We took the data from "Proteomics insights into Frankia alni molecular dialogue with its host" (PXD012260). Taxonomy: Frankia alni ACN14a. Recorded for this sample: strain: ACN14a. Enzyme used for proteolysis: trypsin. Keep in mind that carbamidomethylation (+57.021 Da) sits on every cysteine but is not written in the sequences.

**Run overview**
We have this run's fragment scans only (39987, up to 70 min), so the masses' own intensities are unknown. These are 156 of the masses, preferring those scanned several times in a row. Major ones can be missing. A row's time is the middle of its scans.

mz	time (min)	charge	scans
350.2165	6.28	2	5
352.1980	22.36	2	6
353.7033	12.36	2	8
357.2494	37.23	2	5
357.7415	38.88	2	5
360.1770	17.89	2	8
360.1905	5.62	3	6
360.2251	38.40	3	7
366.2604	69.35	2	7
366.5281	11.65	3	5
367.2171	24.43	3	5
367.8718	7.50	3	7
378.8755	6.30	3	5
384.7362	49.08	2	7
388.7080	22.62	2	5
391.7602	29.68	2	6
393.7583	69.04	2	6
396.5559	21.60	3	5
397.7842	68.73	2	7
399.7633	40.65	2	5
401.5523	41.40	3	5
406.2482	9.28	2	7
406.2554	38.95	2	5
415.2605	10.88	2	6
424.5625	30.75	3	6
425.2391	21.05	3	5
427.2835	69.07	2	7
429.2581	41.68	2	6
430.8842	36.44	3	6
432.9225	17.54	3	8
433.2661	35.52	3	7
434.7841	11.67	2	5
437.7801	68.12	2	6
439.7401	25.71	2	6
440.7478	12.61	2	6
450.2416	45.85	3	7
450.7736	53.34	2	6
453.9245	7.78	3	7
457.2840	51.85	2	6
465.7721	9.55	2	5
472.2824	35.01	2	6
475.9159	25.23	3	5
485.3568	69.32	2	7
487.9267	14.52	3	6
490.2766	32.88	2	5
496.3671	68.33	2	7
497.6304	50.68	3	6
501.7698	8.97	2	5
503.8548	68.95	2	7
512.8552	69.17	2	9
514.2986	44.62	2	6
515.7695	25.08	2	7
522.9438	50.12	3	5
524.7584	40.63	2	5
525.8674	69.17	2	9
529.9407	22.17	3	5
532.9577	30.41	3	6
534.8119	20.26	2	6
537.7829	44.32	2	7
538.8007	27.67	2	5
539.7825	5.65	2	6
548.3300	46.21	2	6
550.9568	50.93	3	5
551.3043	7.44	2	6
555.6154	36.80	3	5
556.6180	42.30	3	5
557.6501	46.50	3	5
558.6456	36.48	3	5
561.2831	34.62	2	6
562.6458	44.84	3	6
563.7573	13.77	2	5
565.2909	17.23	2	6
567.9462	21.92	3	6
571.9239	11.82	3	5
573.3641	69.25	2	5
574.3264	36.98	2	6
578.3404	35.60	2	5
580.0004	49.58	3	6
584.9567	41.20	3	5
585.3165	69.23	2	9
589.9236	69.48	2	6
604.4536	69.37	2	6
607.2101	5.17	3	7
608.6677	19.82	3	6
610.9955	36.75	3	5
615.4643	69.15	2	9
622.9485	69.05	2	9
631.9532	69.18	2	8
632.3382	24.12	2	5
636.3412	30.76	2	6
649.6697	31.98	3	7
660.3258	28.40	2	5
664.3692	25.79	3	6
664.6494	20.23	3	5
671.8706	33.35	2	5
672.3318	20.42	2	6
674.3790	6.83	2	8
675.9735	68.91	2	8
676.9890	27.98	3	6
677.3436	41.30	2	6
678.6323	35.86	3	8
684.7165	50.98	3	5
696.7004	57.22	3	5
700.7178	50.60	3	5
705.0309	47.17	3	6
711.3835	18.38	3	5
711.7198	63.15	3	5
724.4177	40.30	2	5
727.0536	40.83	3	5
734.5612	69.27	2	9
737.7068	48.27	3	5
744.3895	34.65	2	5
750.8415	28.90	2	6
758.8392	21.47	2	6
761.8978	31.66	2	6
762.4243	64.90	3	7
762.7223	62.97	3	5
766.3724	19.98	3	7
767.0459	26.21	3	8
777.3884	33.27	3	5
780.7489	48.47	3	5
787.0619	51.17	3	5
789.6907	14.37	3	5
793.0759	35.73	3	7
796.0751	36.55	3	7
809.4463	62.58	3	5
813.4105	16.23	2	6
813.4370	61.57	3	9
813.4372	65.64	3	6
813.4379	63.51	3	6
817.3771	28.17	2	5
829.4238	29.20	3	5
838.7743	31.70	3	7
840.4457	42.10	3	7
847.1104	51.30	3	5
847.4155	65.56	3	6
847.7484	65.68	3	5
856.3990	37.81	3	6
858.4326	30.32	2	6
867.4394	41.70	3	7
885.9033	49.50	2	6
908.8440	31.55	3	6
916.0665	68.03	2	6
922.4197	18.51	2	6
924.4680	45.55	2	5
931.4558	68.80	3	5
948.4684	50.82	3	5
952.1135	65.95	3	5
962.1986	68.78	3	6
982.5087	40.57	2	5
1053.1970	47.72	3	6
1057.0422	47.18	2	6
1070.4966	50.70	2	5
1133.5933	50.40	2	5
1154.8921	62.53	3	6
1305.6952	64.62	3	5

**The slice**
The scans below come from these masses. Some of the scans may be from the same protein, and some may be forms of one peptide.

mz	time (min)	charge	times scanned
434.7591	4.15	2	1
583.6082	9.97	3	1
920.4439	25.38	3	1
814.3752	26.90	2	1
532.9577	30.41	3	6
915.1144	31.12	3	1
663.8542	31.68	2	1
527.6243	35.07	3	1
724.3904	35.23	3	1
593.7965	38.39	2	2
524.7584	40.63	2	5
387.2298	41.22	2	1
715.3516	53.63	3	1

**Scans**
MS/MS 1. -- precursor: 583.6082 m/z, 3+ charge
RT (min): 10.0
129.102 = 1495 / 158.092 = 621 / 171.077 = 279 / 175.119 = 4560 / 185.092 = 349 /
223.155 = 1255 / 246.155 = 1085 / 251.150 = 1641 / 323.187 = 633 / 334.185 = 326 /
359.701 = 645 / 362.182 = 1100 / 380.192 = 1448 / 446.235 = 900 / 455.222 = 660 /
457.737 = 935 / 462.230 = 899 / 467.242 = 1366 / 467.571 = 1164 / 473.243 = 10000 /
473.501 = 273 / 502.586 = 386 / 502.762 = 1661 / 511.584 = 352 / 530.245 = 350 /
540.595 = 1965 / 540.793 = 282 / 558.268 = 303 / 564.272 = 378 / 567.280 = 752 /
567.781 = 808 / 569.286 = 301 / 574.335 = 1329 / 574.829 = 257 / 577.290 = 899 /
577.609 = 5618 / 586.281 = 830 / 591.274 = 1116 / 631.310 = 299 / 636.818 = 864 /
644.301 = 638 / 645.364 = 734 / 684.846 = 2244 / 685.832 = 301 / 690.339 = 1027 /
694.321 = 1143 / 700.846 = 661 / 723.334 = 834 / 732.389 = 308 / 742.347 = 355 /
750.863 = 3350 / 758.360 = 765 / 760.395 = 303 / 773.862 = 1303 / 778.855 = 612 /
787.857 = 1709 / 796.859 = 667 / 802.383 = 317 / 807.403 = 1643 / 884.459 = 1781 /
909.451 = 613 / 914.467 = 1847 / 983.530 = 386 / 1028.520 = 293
Suggested sequence: ESDQREASRVEASER (confidence 0.98)
Assignments: y1-17 (158.092); y1 (175.119); y4 (462.230); y8^2+ (467.242); y12^3+ (473.243); y9^2+ (502.762); y13^3+ (511.584); b9^2+ (530.245); y14^3+ (540.595); y10^2+ (567.280); y10^2+ iso1 (567.781); precursor-18^3+ (577.609); y5 (591.274); y11-17^2+ (636.818); b11^2+ (644.301); y6 (690.339); y12-17^2+ (700.846); b13^2+ (723.334); y13-17^2+ (758.360); b14-18^2+ (778.855); b14^2+ (787.857)
Likely interfering peptide: ELHPDKNPGDAKAEAR (3+, m/z 583.30): y2 (246.155); b3 (380.192); y4 (446.235); y5 (574.335); y6 (645.364); y7 (760.395); y9 (914.467); y10 (1028.520)

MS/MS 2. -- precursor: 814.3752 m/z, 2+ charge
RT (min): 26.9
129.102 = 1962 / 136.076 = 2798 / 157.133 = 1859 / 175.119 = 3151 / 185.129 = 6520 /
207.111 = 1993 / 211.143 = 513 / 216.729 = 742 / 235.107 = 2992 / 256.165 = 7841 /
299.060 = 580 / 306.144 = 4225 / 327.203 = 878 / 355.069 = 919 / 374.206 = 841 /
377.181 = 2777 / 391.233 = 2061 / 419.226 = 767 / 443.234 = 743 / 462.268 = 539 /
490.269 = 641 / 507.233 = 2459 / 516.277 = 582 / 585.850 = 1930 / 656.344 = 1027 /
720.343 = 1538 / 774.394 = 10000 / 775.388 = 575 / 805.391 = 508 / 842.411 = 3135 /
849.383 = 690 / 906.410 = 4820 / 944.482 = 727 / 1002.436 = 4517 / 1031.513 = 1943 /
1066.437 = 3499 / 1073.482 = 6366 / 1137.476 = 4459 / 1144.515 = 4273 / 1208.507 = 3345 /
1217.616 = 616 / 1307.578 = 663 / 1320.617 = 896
Suggested sequence: LAAYAACGENVNAM[Oxidation]R with an M+1 precursor (confidence 0.99)
Assignments: immonium Y (136.076); a2 (157.133); y1 (175.119); b2 (185.129); int AY-28 (207.111); int AY (235.107); b3 (256.165); int AAY (306.144); int AAYA (377.181); a4 (391.233); b4 (419.226); y4-64 (443.234); a5 (462.268); b5 (490.269); y4 (507.233); y6-64 (656.344); y6 (720.343); y8-64 (842.411); y7 (849.383); y8 (906.410); y9-64 (1002.436); y9 (1066.437); y10-64 (1073.482); y10 (1137.476); y11-64 (1144.515); y11 (1208.507); y12-64 (1307.578)

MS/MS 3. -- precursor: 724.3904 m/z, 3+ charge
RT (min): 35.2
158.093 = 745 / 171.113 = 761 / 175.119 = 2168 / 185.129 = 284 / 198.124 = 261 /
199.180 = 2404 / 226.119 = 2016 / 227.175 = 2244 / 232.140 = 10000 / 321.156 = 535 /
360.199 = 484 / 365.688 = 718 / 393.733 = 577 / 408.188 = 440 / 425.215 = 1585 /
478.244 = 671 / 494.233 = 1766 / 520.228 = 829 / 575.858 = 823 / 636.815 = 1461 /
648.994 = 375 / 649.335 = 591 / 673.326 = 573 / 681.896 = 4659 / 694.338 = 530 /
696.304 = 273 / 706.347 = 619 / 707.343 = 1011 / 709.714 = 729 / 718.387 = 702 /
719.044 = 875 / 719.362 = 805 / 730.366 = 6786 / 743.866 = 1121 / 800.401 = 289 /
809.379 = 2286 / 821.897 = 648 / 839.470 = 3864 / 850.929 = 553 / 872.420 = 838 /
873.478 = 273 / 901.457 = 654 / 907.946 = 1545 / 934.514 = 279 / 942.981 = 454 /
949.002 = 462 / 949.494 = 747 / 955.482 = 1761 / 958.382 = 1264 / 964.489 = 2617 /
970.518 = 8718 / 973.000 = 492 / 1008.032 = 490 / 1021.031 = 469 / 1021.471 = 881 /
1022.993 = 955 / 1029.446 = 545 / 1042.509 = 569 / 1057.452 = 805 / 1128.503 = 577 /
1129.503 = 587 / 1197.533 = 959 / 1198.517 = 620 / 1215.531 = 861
Suggested sequence: IIIATGTRPARPDTVDFDGR (confidence 0.90)
Assignments: y1-17 (158.093); y1 (175.119); int IA (185.129); a2 (199.180); b2 (227.175); y2 (232.140); y4 (494.233); b11^2+ (575.858); y12^2+ (673.326); b13^2+ (681.896); precursor-18^3+ (718.387); y7 (809.379); y15-17^2+ (821.897); b16^2+ (839.470); y16-17^2+ (872.420); y17-17^2+ (907.946); y18-17^2+ (964.489); b18^2+ (970.518); y18^2+ (973.000); y19-17^2+ (1021.031); y9 (1021.471)
Likely interfering peptide: VAESGDHFDVASPQPLCGQR (3+, m/z 724.00): b2 (171.113); y3 (360.199); y4 (520.228); y6 (730.366); y8 (955.482); y9 (1042.509); b10 (1057.452); b11 (1128.503); b12 (1215.531)

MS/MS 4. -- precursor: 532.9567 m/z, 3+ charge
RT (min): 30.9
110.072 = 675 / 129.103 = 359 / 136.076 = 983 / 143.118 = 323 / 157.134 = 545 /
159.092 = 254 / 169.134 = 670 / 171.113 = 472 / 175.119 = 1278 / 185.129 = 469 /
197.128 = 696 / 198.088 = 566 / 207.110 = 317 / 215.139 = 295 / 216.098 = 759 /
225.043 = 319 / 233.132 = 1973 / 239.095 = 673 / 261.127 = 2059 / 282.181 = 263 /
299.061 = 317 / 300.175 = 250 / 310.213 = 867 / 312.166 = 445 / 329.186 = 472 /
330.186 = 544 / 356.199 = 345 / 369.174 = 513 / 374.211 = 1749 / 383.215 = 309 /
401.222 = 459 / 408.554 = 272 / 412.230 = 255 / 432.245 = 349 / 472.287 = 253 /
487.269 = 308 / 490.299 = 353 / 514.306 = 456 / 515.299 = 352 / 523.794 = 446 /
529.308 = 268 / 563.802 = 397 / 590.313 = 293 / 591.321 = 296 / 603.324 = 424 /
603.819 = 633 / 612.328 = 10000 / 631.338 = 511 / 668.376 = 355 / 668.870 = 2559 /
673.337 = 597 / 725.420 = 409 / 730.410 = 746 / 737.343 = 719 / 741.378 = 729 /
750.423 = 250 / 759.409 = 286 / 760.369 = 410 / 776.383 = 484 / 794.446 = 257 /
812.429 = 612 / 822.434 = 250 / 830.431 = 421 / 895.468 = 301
Suggested sequence: M[Oxidation]LLPTGRPGETVPGR (confidence 0.99)
Assignments: y1 (175.119); b2-64 (197.128); a2 (233.132); b2 (261.127); b3-64 (310.213); y3-17 (312.166); b3-18 (356.199); b3 (374.211); y12^3+ (408.554); int PTGR (412.230); y5 (529.308); y11^2+ (563.802); y12-18^2+ (603.324); y12-17^2+ (603.819); y12^2+ (612.328); y13^2+ (668.870); y14^2+ (725.420); y8 (812.429)

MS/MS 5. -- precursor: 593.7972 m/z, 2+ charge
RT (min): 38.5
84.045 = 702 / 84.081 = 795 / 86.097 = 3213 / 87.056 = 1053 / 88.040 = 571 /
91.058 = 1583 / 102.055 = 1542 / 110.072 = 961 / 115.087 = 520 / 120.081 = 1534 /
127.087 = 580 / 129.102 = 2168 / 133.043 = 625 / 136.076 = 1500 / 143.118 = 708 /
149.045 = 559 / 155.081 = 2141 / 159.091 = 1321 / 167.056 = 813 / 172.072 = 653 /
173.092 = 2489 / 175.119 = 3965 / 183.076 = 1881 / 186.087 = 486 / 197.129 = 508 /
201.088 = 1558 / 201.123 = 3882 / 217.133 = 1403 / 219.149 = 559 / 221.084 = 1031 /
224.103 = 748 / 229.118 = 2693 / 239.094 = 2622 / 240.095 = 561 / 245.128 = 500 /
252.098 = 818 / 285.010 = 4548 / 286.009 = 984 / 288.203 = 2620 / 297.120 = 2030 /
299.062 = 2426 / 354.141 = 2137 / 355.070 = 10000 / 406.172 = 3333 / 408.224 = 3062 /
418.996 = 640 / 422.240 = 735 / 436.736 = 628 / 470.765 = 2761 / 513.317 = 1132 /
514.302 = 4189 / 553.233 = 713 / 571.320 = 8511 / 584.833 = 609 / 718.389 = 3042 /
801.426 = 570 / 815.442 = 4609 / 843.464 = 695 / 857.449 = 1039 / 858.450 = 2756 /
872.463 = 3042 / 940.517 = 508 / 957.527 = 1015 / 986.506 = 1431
Suggested sequence: EANGPFGPELR (confidence 0.99)
Assignments: immonium E-18 (84.045); immonium L/I (86.097); immonium N (87.056); a1 (102.055); immonium F (120.081); int GP-28 (127.087); int GP (155.081); int NG (172.072); a2 (173.092); y1 (175.119); b2-18 (183.076); int AN (186.087); b2 (201.088); int PF-28 (217.133); int PF (245.128); y2 (288.203); b3-18 (297.120); b4-18 (354.141); y7^2+ (408.224); y8^2+ (436.736); y4 (514.302); y5 (571.320); y6 (718.389); y7 (815.442); y8 (872.463); y9 (986.506)

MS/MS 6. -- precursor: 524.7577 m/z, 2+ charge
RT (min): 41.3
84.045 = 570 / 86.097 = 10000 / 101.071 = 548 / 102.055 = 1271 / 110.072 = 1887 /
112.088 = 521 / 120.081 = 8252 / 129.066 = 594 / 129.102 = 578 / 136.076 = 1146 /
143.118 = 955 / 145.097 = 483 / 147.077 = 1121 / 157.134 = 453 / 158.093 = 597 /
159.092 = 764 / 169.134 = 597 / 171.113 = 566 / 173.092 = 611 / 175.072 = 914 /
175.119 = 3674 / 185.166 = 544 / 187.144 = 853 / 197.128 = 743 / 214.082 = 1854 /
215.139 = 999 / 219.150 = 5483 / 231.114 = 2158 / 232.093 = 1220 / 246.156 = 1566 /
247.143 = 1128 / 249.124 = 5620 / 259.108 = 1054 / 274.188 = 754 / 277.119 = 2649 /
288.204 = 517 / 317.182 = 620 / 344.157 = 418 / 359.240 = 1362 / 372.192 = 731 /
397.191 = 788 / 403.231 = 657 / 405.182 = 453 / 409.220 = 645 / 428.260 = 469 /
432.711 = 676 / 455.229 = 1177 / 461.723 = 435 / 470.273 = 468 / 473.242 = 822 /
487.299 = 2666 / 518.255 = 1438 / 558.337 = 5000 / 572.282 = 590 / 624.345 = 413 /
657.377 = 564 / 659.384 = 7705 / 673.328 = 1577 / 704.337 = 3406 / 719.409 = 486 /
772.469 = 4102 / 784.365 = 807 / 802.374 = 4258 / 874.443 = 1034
Suggested sequence: SSGLWDEVR (confidence 0.99)
Assignments: immonium E-18 (84.045); immonium L/I (86.097); immonium E (102.055); immonium R-17 (112.088); a2 (147.077); y1-17 (158.093); immonium W (159.092); b2 (175.072); y1 (175.119); b3-18 (214.082); b3 (232.093); y2 (274.188); y5-17^2+ (344.157); y3 (403.231); y4 (518.255); y5 (704.337); y7 (874.443)
Likely interfering peptide: EFLTAQIAR (2+, m/z 524.79): y2 (246.156); b2 (277.119); y3 (359.240); y4 (487.299); y5 (558.337); y6 (659.384); y7 (772.469)

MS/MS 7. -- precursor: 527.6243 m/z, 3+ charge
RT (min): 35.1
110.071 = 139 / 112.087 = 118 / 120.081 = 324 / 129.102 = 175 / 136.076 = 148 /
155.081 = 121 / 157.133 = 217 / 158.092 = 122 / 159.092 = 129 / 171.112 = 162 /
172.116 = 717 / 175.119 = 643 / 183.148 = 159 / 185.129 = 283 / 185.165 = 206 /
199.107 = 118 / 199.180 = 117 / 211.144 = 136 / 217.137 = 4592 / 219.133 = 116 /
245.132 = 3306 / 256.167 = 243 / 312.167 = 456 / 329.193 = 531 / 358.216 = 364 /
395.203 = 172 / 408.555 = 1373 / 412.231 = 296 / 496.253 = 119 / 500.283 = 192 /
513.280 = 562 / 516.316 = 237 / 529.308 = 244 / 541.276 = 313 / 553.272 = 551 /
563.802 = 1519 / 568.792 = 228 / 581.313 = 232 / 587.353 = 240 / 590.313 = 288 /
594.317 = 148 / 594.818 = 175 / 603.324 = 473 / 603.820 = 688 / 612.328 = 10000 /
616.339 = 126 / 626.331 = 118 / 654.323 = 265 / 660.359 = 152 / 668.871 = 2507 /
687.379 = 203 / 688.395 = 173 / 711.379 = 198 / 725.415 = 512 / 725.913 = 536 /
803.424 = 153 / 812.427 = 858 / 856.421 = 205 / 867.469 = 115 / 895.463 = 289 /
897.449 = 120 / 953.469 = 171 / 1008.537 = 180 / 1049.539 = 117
Compared with scan 4, this peptide measures about 16.00 Da lighter. Shared peaks include scan 4's y1, y5, y8, y11^2+, y12^2+, y12^3+, y13^2+ and y14^2+. Moved by the same mass: that scan's b2 to 245.132, b3 to 358.216.
Suggested sequence: MLLPTGRPGETVPGR (confidence 0.99)
Assignments: immonium R-17 (112.087); int PG (155.081); y1-17 (158.092); int PT-28 (171.112); y1 (175.119); int LP-28 (183.148); int PT (199.107); int LP (211.144); a2 (217.137); b2 (245.132); y3-17 (312.167); y3 (329.193); b3 (358.216); y12^3+ (408.555); int PTGR (412.231); y10^2+ (513.280); y5 (529.308); y11^2+ (563.802); b11-17^2+ (568.792); y12-18^2+ (603.324); y12-17^2+ (603.820); y12^2+ (612.328); y13-17^2+ (660.359); y13^2+ (668.871); y14^2+ (725.415); y14^2+ iso1 (725.913); y8 (812.427)
Likely interfering peptide: GSDFSHADLTGSSFR (3+, m/z 528.57): y4 (496.253); y5 (553.272); y6 (654.323); y9 (953.469)

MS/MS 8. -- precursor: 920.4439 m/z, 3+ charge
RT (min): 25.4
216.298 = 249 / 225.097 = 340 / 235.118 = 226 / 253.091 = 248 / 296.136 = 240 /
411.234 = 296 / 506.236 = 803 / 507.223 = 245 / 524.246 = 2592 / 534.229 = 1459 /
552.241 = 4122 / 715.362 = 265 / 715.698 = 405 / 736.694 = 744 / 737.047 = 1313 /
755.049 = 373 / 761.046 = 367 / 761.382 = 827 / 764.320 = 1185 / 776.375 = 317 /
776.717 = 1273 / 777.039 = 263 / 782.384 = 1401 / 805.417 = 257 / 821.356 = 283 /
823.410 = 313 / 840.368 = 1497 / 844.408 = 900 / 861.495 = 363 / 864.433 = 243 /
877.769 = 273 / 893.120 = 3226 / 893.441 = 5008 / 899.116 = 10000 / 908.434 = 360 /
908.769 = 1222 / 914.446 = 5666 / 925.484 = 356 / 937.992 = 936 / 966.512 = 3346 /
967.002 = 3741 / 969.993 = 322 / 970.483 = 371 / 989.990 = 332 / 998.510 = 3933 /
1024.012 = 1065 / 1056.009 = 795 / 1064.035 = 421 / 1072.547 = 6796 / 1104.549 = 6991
Suggested sequence: EVADHPDGPGGSATAATSGRPGM[Oxidation]PVPGVR (confidence 0.60); alternatively other (confidence 0.40)
Assignments: y4-17 (411.234); a5 (524.246); b5-18 (534.229); b5 (552.241); b7 (764.320); b8 (821.356); y27^3+ (844.408); y9-64 (861.495); y18^2+ (864.433); precursor-64^3+ (899.116); precursor-18^3+ (914.446); y9 (925.484); y21-64^2+ (937.992); y21^2+ (969.993); y22-17^2+ (989.990); y22^2+ (998.510); y23-64^2+ (1024.012); y23^2+ (1056.009); y24-64^2+ (1072.547); y24^2+ (1104.549)

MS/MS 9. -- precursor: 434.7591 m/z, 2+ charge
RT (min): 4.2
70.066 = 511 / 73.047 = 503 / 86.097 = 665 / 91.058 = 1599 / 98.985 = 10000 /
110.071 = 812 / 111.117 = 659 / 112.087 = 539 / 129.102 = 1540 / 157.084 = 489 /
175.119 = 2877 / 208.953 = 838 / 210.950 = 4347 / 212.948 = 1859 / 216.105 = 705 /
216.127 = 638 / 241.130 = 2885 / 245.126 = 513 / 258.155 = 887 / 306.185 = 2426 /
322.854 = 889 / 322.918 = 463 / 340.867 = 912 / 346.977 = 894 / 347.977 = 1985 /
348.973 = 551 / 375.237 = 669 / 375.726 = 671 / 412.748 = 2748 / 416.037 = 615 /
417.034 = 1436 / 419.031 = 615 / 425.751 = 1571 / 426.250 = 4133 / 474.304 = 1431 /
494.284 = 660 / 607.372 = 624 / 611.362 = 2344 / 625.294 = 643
Suggested sequence: TRHVISR (confidence 0.99)
Assignments: immonium L/I (86.097); immonium H (110.071); immonium R-17 (112.087); y1 (175.119); b2-17 (241.130); y2-17 (245.126); b2 (258.155); y5^2+ (306.185); y3 (375.237); y6-17^2+ (375.726); precursor-18^2+ (425.751); precursor-17^2+ (426.250); y4 (474.304); b4 (494.284); b5 (607.372); y5 (611.362)

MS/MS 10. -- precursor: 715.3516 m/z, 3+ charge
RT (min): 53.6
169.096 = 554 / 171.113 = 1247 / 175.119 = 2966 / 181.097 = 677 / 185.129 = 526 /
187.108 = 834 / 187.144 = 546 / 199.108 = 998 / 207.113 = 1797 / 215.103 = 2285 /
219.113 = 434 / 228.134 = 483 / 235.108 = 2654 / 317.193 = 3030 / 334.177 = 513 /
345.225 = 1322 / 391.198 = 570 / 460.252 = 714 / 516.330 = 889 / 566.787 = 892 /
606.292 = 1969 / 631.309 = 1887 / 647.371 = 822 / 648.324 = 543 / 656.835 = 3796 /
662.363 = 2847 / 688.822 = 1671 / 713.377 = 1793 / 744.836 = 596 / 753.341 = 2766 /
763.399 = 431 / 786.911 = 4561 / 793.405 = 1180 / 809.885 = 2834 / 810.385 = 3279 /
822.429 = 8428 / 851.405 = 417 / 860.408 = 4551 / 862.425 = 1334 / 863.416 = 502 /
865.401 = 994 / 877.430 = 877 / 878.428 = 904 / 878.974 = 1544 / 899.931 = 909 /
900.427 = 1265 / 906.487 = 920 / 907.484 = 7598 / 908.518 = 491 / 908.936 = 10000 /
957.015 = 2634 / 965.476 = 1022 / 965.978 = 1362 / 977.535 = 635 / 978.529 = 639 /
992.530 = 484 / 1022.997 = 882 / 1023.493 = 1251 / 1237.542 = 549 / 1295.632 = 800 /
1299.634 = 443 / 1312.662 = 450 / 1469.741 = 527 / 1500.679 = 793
Suggested sequence: VDLPTIEDENRPFWDAAR (confidence 0.99)
Assignments: y1 (175.119); a2 (187.108); b2 (215.103); y3 (317.193); y9^2+ (566.787); y15^3+ (606.292); y10^2+ (631.309); y11^2+ (688.822); y12-17^2+ (744.836); y12^2+ (753.341); y13^2+ (809.885); y13^2+ iso1 (810.385); y14-18^2+ (851.405); y14^2+ (860.408); y7 (862.425); y15-18^2+ (899.931); y15-17^2+ (900.427); y15^2+ (908.936); y16^2+ (965.476); y16^2+ iso1 (965.978); y17^2+ (1022.997); y17^2+ iso1 (1023.493)

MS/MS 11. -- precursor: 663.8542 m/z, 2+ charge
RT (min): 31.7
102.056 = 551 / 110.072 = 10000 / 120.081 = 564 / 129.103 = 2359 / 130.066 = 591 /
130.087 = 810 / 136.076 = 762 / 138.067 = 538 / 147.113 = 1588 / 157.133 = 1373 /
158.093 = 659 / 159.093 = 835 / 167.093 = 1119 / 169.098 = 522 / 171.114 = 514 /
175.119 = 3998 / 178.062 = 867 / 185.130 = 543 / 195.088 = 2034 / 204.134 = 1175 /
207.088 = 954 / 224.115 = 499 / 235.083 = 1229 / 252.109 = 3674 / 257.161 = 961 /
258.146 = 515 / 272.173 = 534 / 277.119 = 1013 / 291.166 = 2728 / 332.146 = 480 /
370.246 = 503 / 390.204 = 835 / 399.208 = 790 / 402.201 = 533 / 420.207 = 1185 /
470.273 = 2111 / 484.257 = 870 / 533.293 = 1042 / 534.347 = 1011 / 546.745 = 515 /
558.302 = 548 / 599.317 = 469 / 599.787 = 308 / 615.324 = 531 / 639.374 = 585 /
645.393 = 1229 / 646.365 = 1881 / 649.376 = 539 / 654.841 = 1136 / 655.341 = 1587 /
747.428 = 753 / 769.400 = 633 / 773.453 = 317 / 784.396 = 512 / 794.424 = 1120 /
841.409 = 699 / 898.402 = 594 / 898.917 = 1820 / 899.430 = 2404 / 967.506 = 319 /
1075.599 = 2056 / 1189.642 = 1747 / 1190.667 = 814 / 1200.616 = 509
Suggested sequence: HNGGTLTLLESGK (confidence 0.99)
Assignments: immonium E (102.056); immonium H (110.072); y1-18 (129.103); y1-17 (130.087); y1 (147.113); y2 (204.134); a2 (224.115); b2-17 (235.083); b2 (252.109); y3 (291.166); y4-18 (402.201); y4 (420.207); y5 (533.293); precursor-17^2+ (655.341); y7 (747.428); y11 (1075.599); y12 (1189.642)

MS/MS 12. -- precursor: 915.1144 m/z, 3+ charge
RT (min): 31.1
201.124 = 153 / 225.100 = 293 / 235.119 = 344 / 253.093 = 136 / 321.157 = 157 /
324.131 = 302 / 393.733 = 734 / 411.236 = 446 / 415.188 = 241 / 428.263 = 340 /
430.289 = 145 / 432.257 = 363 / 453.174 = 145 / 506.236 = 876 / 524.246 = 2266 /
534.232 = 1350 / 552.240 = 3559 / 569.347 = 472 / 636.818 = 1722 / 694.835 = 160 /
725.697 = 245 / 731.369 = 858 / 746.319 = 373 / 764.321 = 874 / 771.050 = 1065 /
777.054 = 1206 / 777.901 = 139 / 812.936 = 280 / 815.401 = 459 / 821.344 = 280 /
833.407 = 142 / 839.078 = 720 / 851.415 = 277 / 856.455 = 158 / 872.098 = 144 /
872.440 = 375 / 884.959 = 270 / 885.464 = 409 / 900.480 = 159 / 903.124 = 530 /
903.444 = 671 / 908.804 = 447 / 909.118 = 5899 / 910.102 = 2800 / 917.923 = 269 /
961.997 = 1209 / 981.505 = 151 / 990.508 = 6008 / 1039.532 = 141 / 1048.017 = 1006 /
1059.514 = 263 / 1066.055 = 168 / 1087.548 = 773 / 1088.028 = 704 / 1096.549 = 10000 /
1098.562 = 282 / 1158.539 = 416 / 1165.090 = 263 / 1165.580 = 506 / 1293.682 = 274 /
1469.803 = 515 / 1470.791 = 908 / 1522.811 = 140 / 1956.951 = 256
Suggested sequence: EVADHPDGPGGSATAATSGRPGMPVPGVR (confidence 0.90)
Assignments: a2 (201.124); int DH-28 (225.100); int HP (235.119); int DH (253.093); int ADH (324.131); y4-17 (411.236); b4 (415.188); y4 (428.263); a5 (524.246); b5-18 (534.232); b5 (552.240); b7-18 (746.319); b7 (764.321); y17^2+ (812.936); y26^3+ (815.401); b8 (821.344); y27^3+ (839.078); y18^2+ (856.455); y28^3+ (872.098); y28^3+ iso1 (872.440); y19^2+ (884.959); y19^2+ iso1 (885.464); precursor-18^3+ (909.118); b20^2+ (917.923); y21^2+ (961.997); y22-18^2+ (981.505); y22^2+ (990.508); y23^2+ (1048.017); y24-18^2+ (1087.548); y24-17^2+ (1088.028); y24^2+ (1096.549); b25^2+ (1158.539); y25^2+ (1165.090); y13-17 (1293.682)

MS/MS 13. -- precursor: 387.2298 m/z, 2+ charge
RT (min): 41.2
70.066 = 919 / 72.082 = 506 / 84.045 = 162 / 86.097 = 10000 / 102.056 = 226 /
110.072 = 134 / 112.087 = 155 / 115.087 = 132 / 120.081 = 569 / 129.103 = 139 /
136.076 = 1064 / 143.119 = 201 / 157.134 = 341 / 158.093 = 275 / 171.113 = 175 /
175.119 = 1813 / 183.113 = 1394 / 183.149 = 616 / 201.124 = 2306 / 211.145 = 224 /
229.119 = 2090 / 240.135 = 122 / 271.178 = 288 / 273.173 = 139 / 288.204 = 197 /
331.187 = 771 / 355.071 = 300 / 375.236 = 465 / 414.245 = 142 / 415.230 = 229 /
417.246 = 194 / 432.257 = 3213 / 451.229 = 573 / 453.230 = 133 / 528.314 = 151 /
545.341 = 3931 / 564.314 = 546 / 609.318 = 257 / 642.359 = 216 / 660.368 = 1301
Suggested sequence: LDLGSLR (confidence 0.99)
Assignments: immonium L/I (86.097); immonium R-17 (112.087); int LG-28 (143.119); y1-17 (158.093); int LG (171.113); y1 (175.119); a2 (201.124); b2 (229.119); y2-17 (271.178); y5^2+ (273.173); y2 (288.204); y3 (375.236); y4-18 (414.245); y4-17 (415.230); y4 (432.257); y5-17 (528.314); y5 (545.341); y6-18 (642.359); y6 (660.368)

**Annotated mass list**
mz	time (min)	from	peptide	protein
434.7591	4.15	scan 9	TRHVISR	sthA
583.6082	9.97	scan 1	ESDQREASRVEASER	DUF3710 domain-containing protein (Q0RP05)
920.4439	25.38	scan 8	EVADHPDGPGGSATAATSGRPGM[Oxidation]PVPGVR (uncertain)	DUF3710 domain-containing protein (Q0RP05), if the peptide is right
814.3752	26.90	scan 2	LAAYAACGENVNAM[Oxidation]R with an M+1 precursor	sthA
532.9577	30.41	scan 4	M[Oxidation]LLPTGRPGETVPGR	DUF3710 domain-containing protein (Q0RP05)
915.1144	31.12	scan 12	EVADHPDGPGGSATAATSGRPGMPVPGVR	DUF3710 domain-containing protein (Q0RP05)
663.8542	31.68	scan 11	HNGGTLTLLESGK	sthA
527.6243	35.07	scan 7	MLLPTGRPGETVPGR	DUF3710 domain-containing protein (Q0RP05)
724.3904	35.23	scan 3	IIIATGTRPARPDTVDFDGR	sthA
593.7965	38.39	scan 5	EANGPFGPELR	DUF3710 domain-containing protein (Q0RP05)
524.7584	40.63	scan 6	SSGLWDEVR	DUF3710 domain-containing protein (Q0RP05)
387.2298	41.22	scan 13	LDLGSLR	DUF3710 domain-containing protein (Q0RP05)
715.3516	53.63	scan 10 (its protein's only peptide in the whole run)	VDLPTIEDENRPFWDAAR	DUF35 domain-containing protein (Q0RK91) (rests on one peptide)

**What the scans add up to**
- Scans 1, 4, 5, 6, 7, 12 and 13: 6 peptides of DUF3710 domain-containing protein (FRAAL2081, Q0RP05). These scans cover residues 8-22, 51-57, 99-107, 121-146 and 204-232 of its 237 residues. Scan 8 may belong here too.
- Scans 2, 3, 9 and 11: 4 peptides of NAD(P)(+) transhydrogenase (Si-specific) (sthA, Q0RCP8). These scans cover residues 132-138, 185-204, 289-301 and 371-385 of its 513 residues.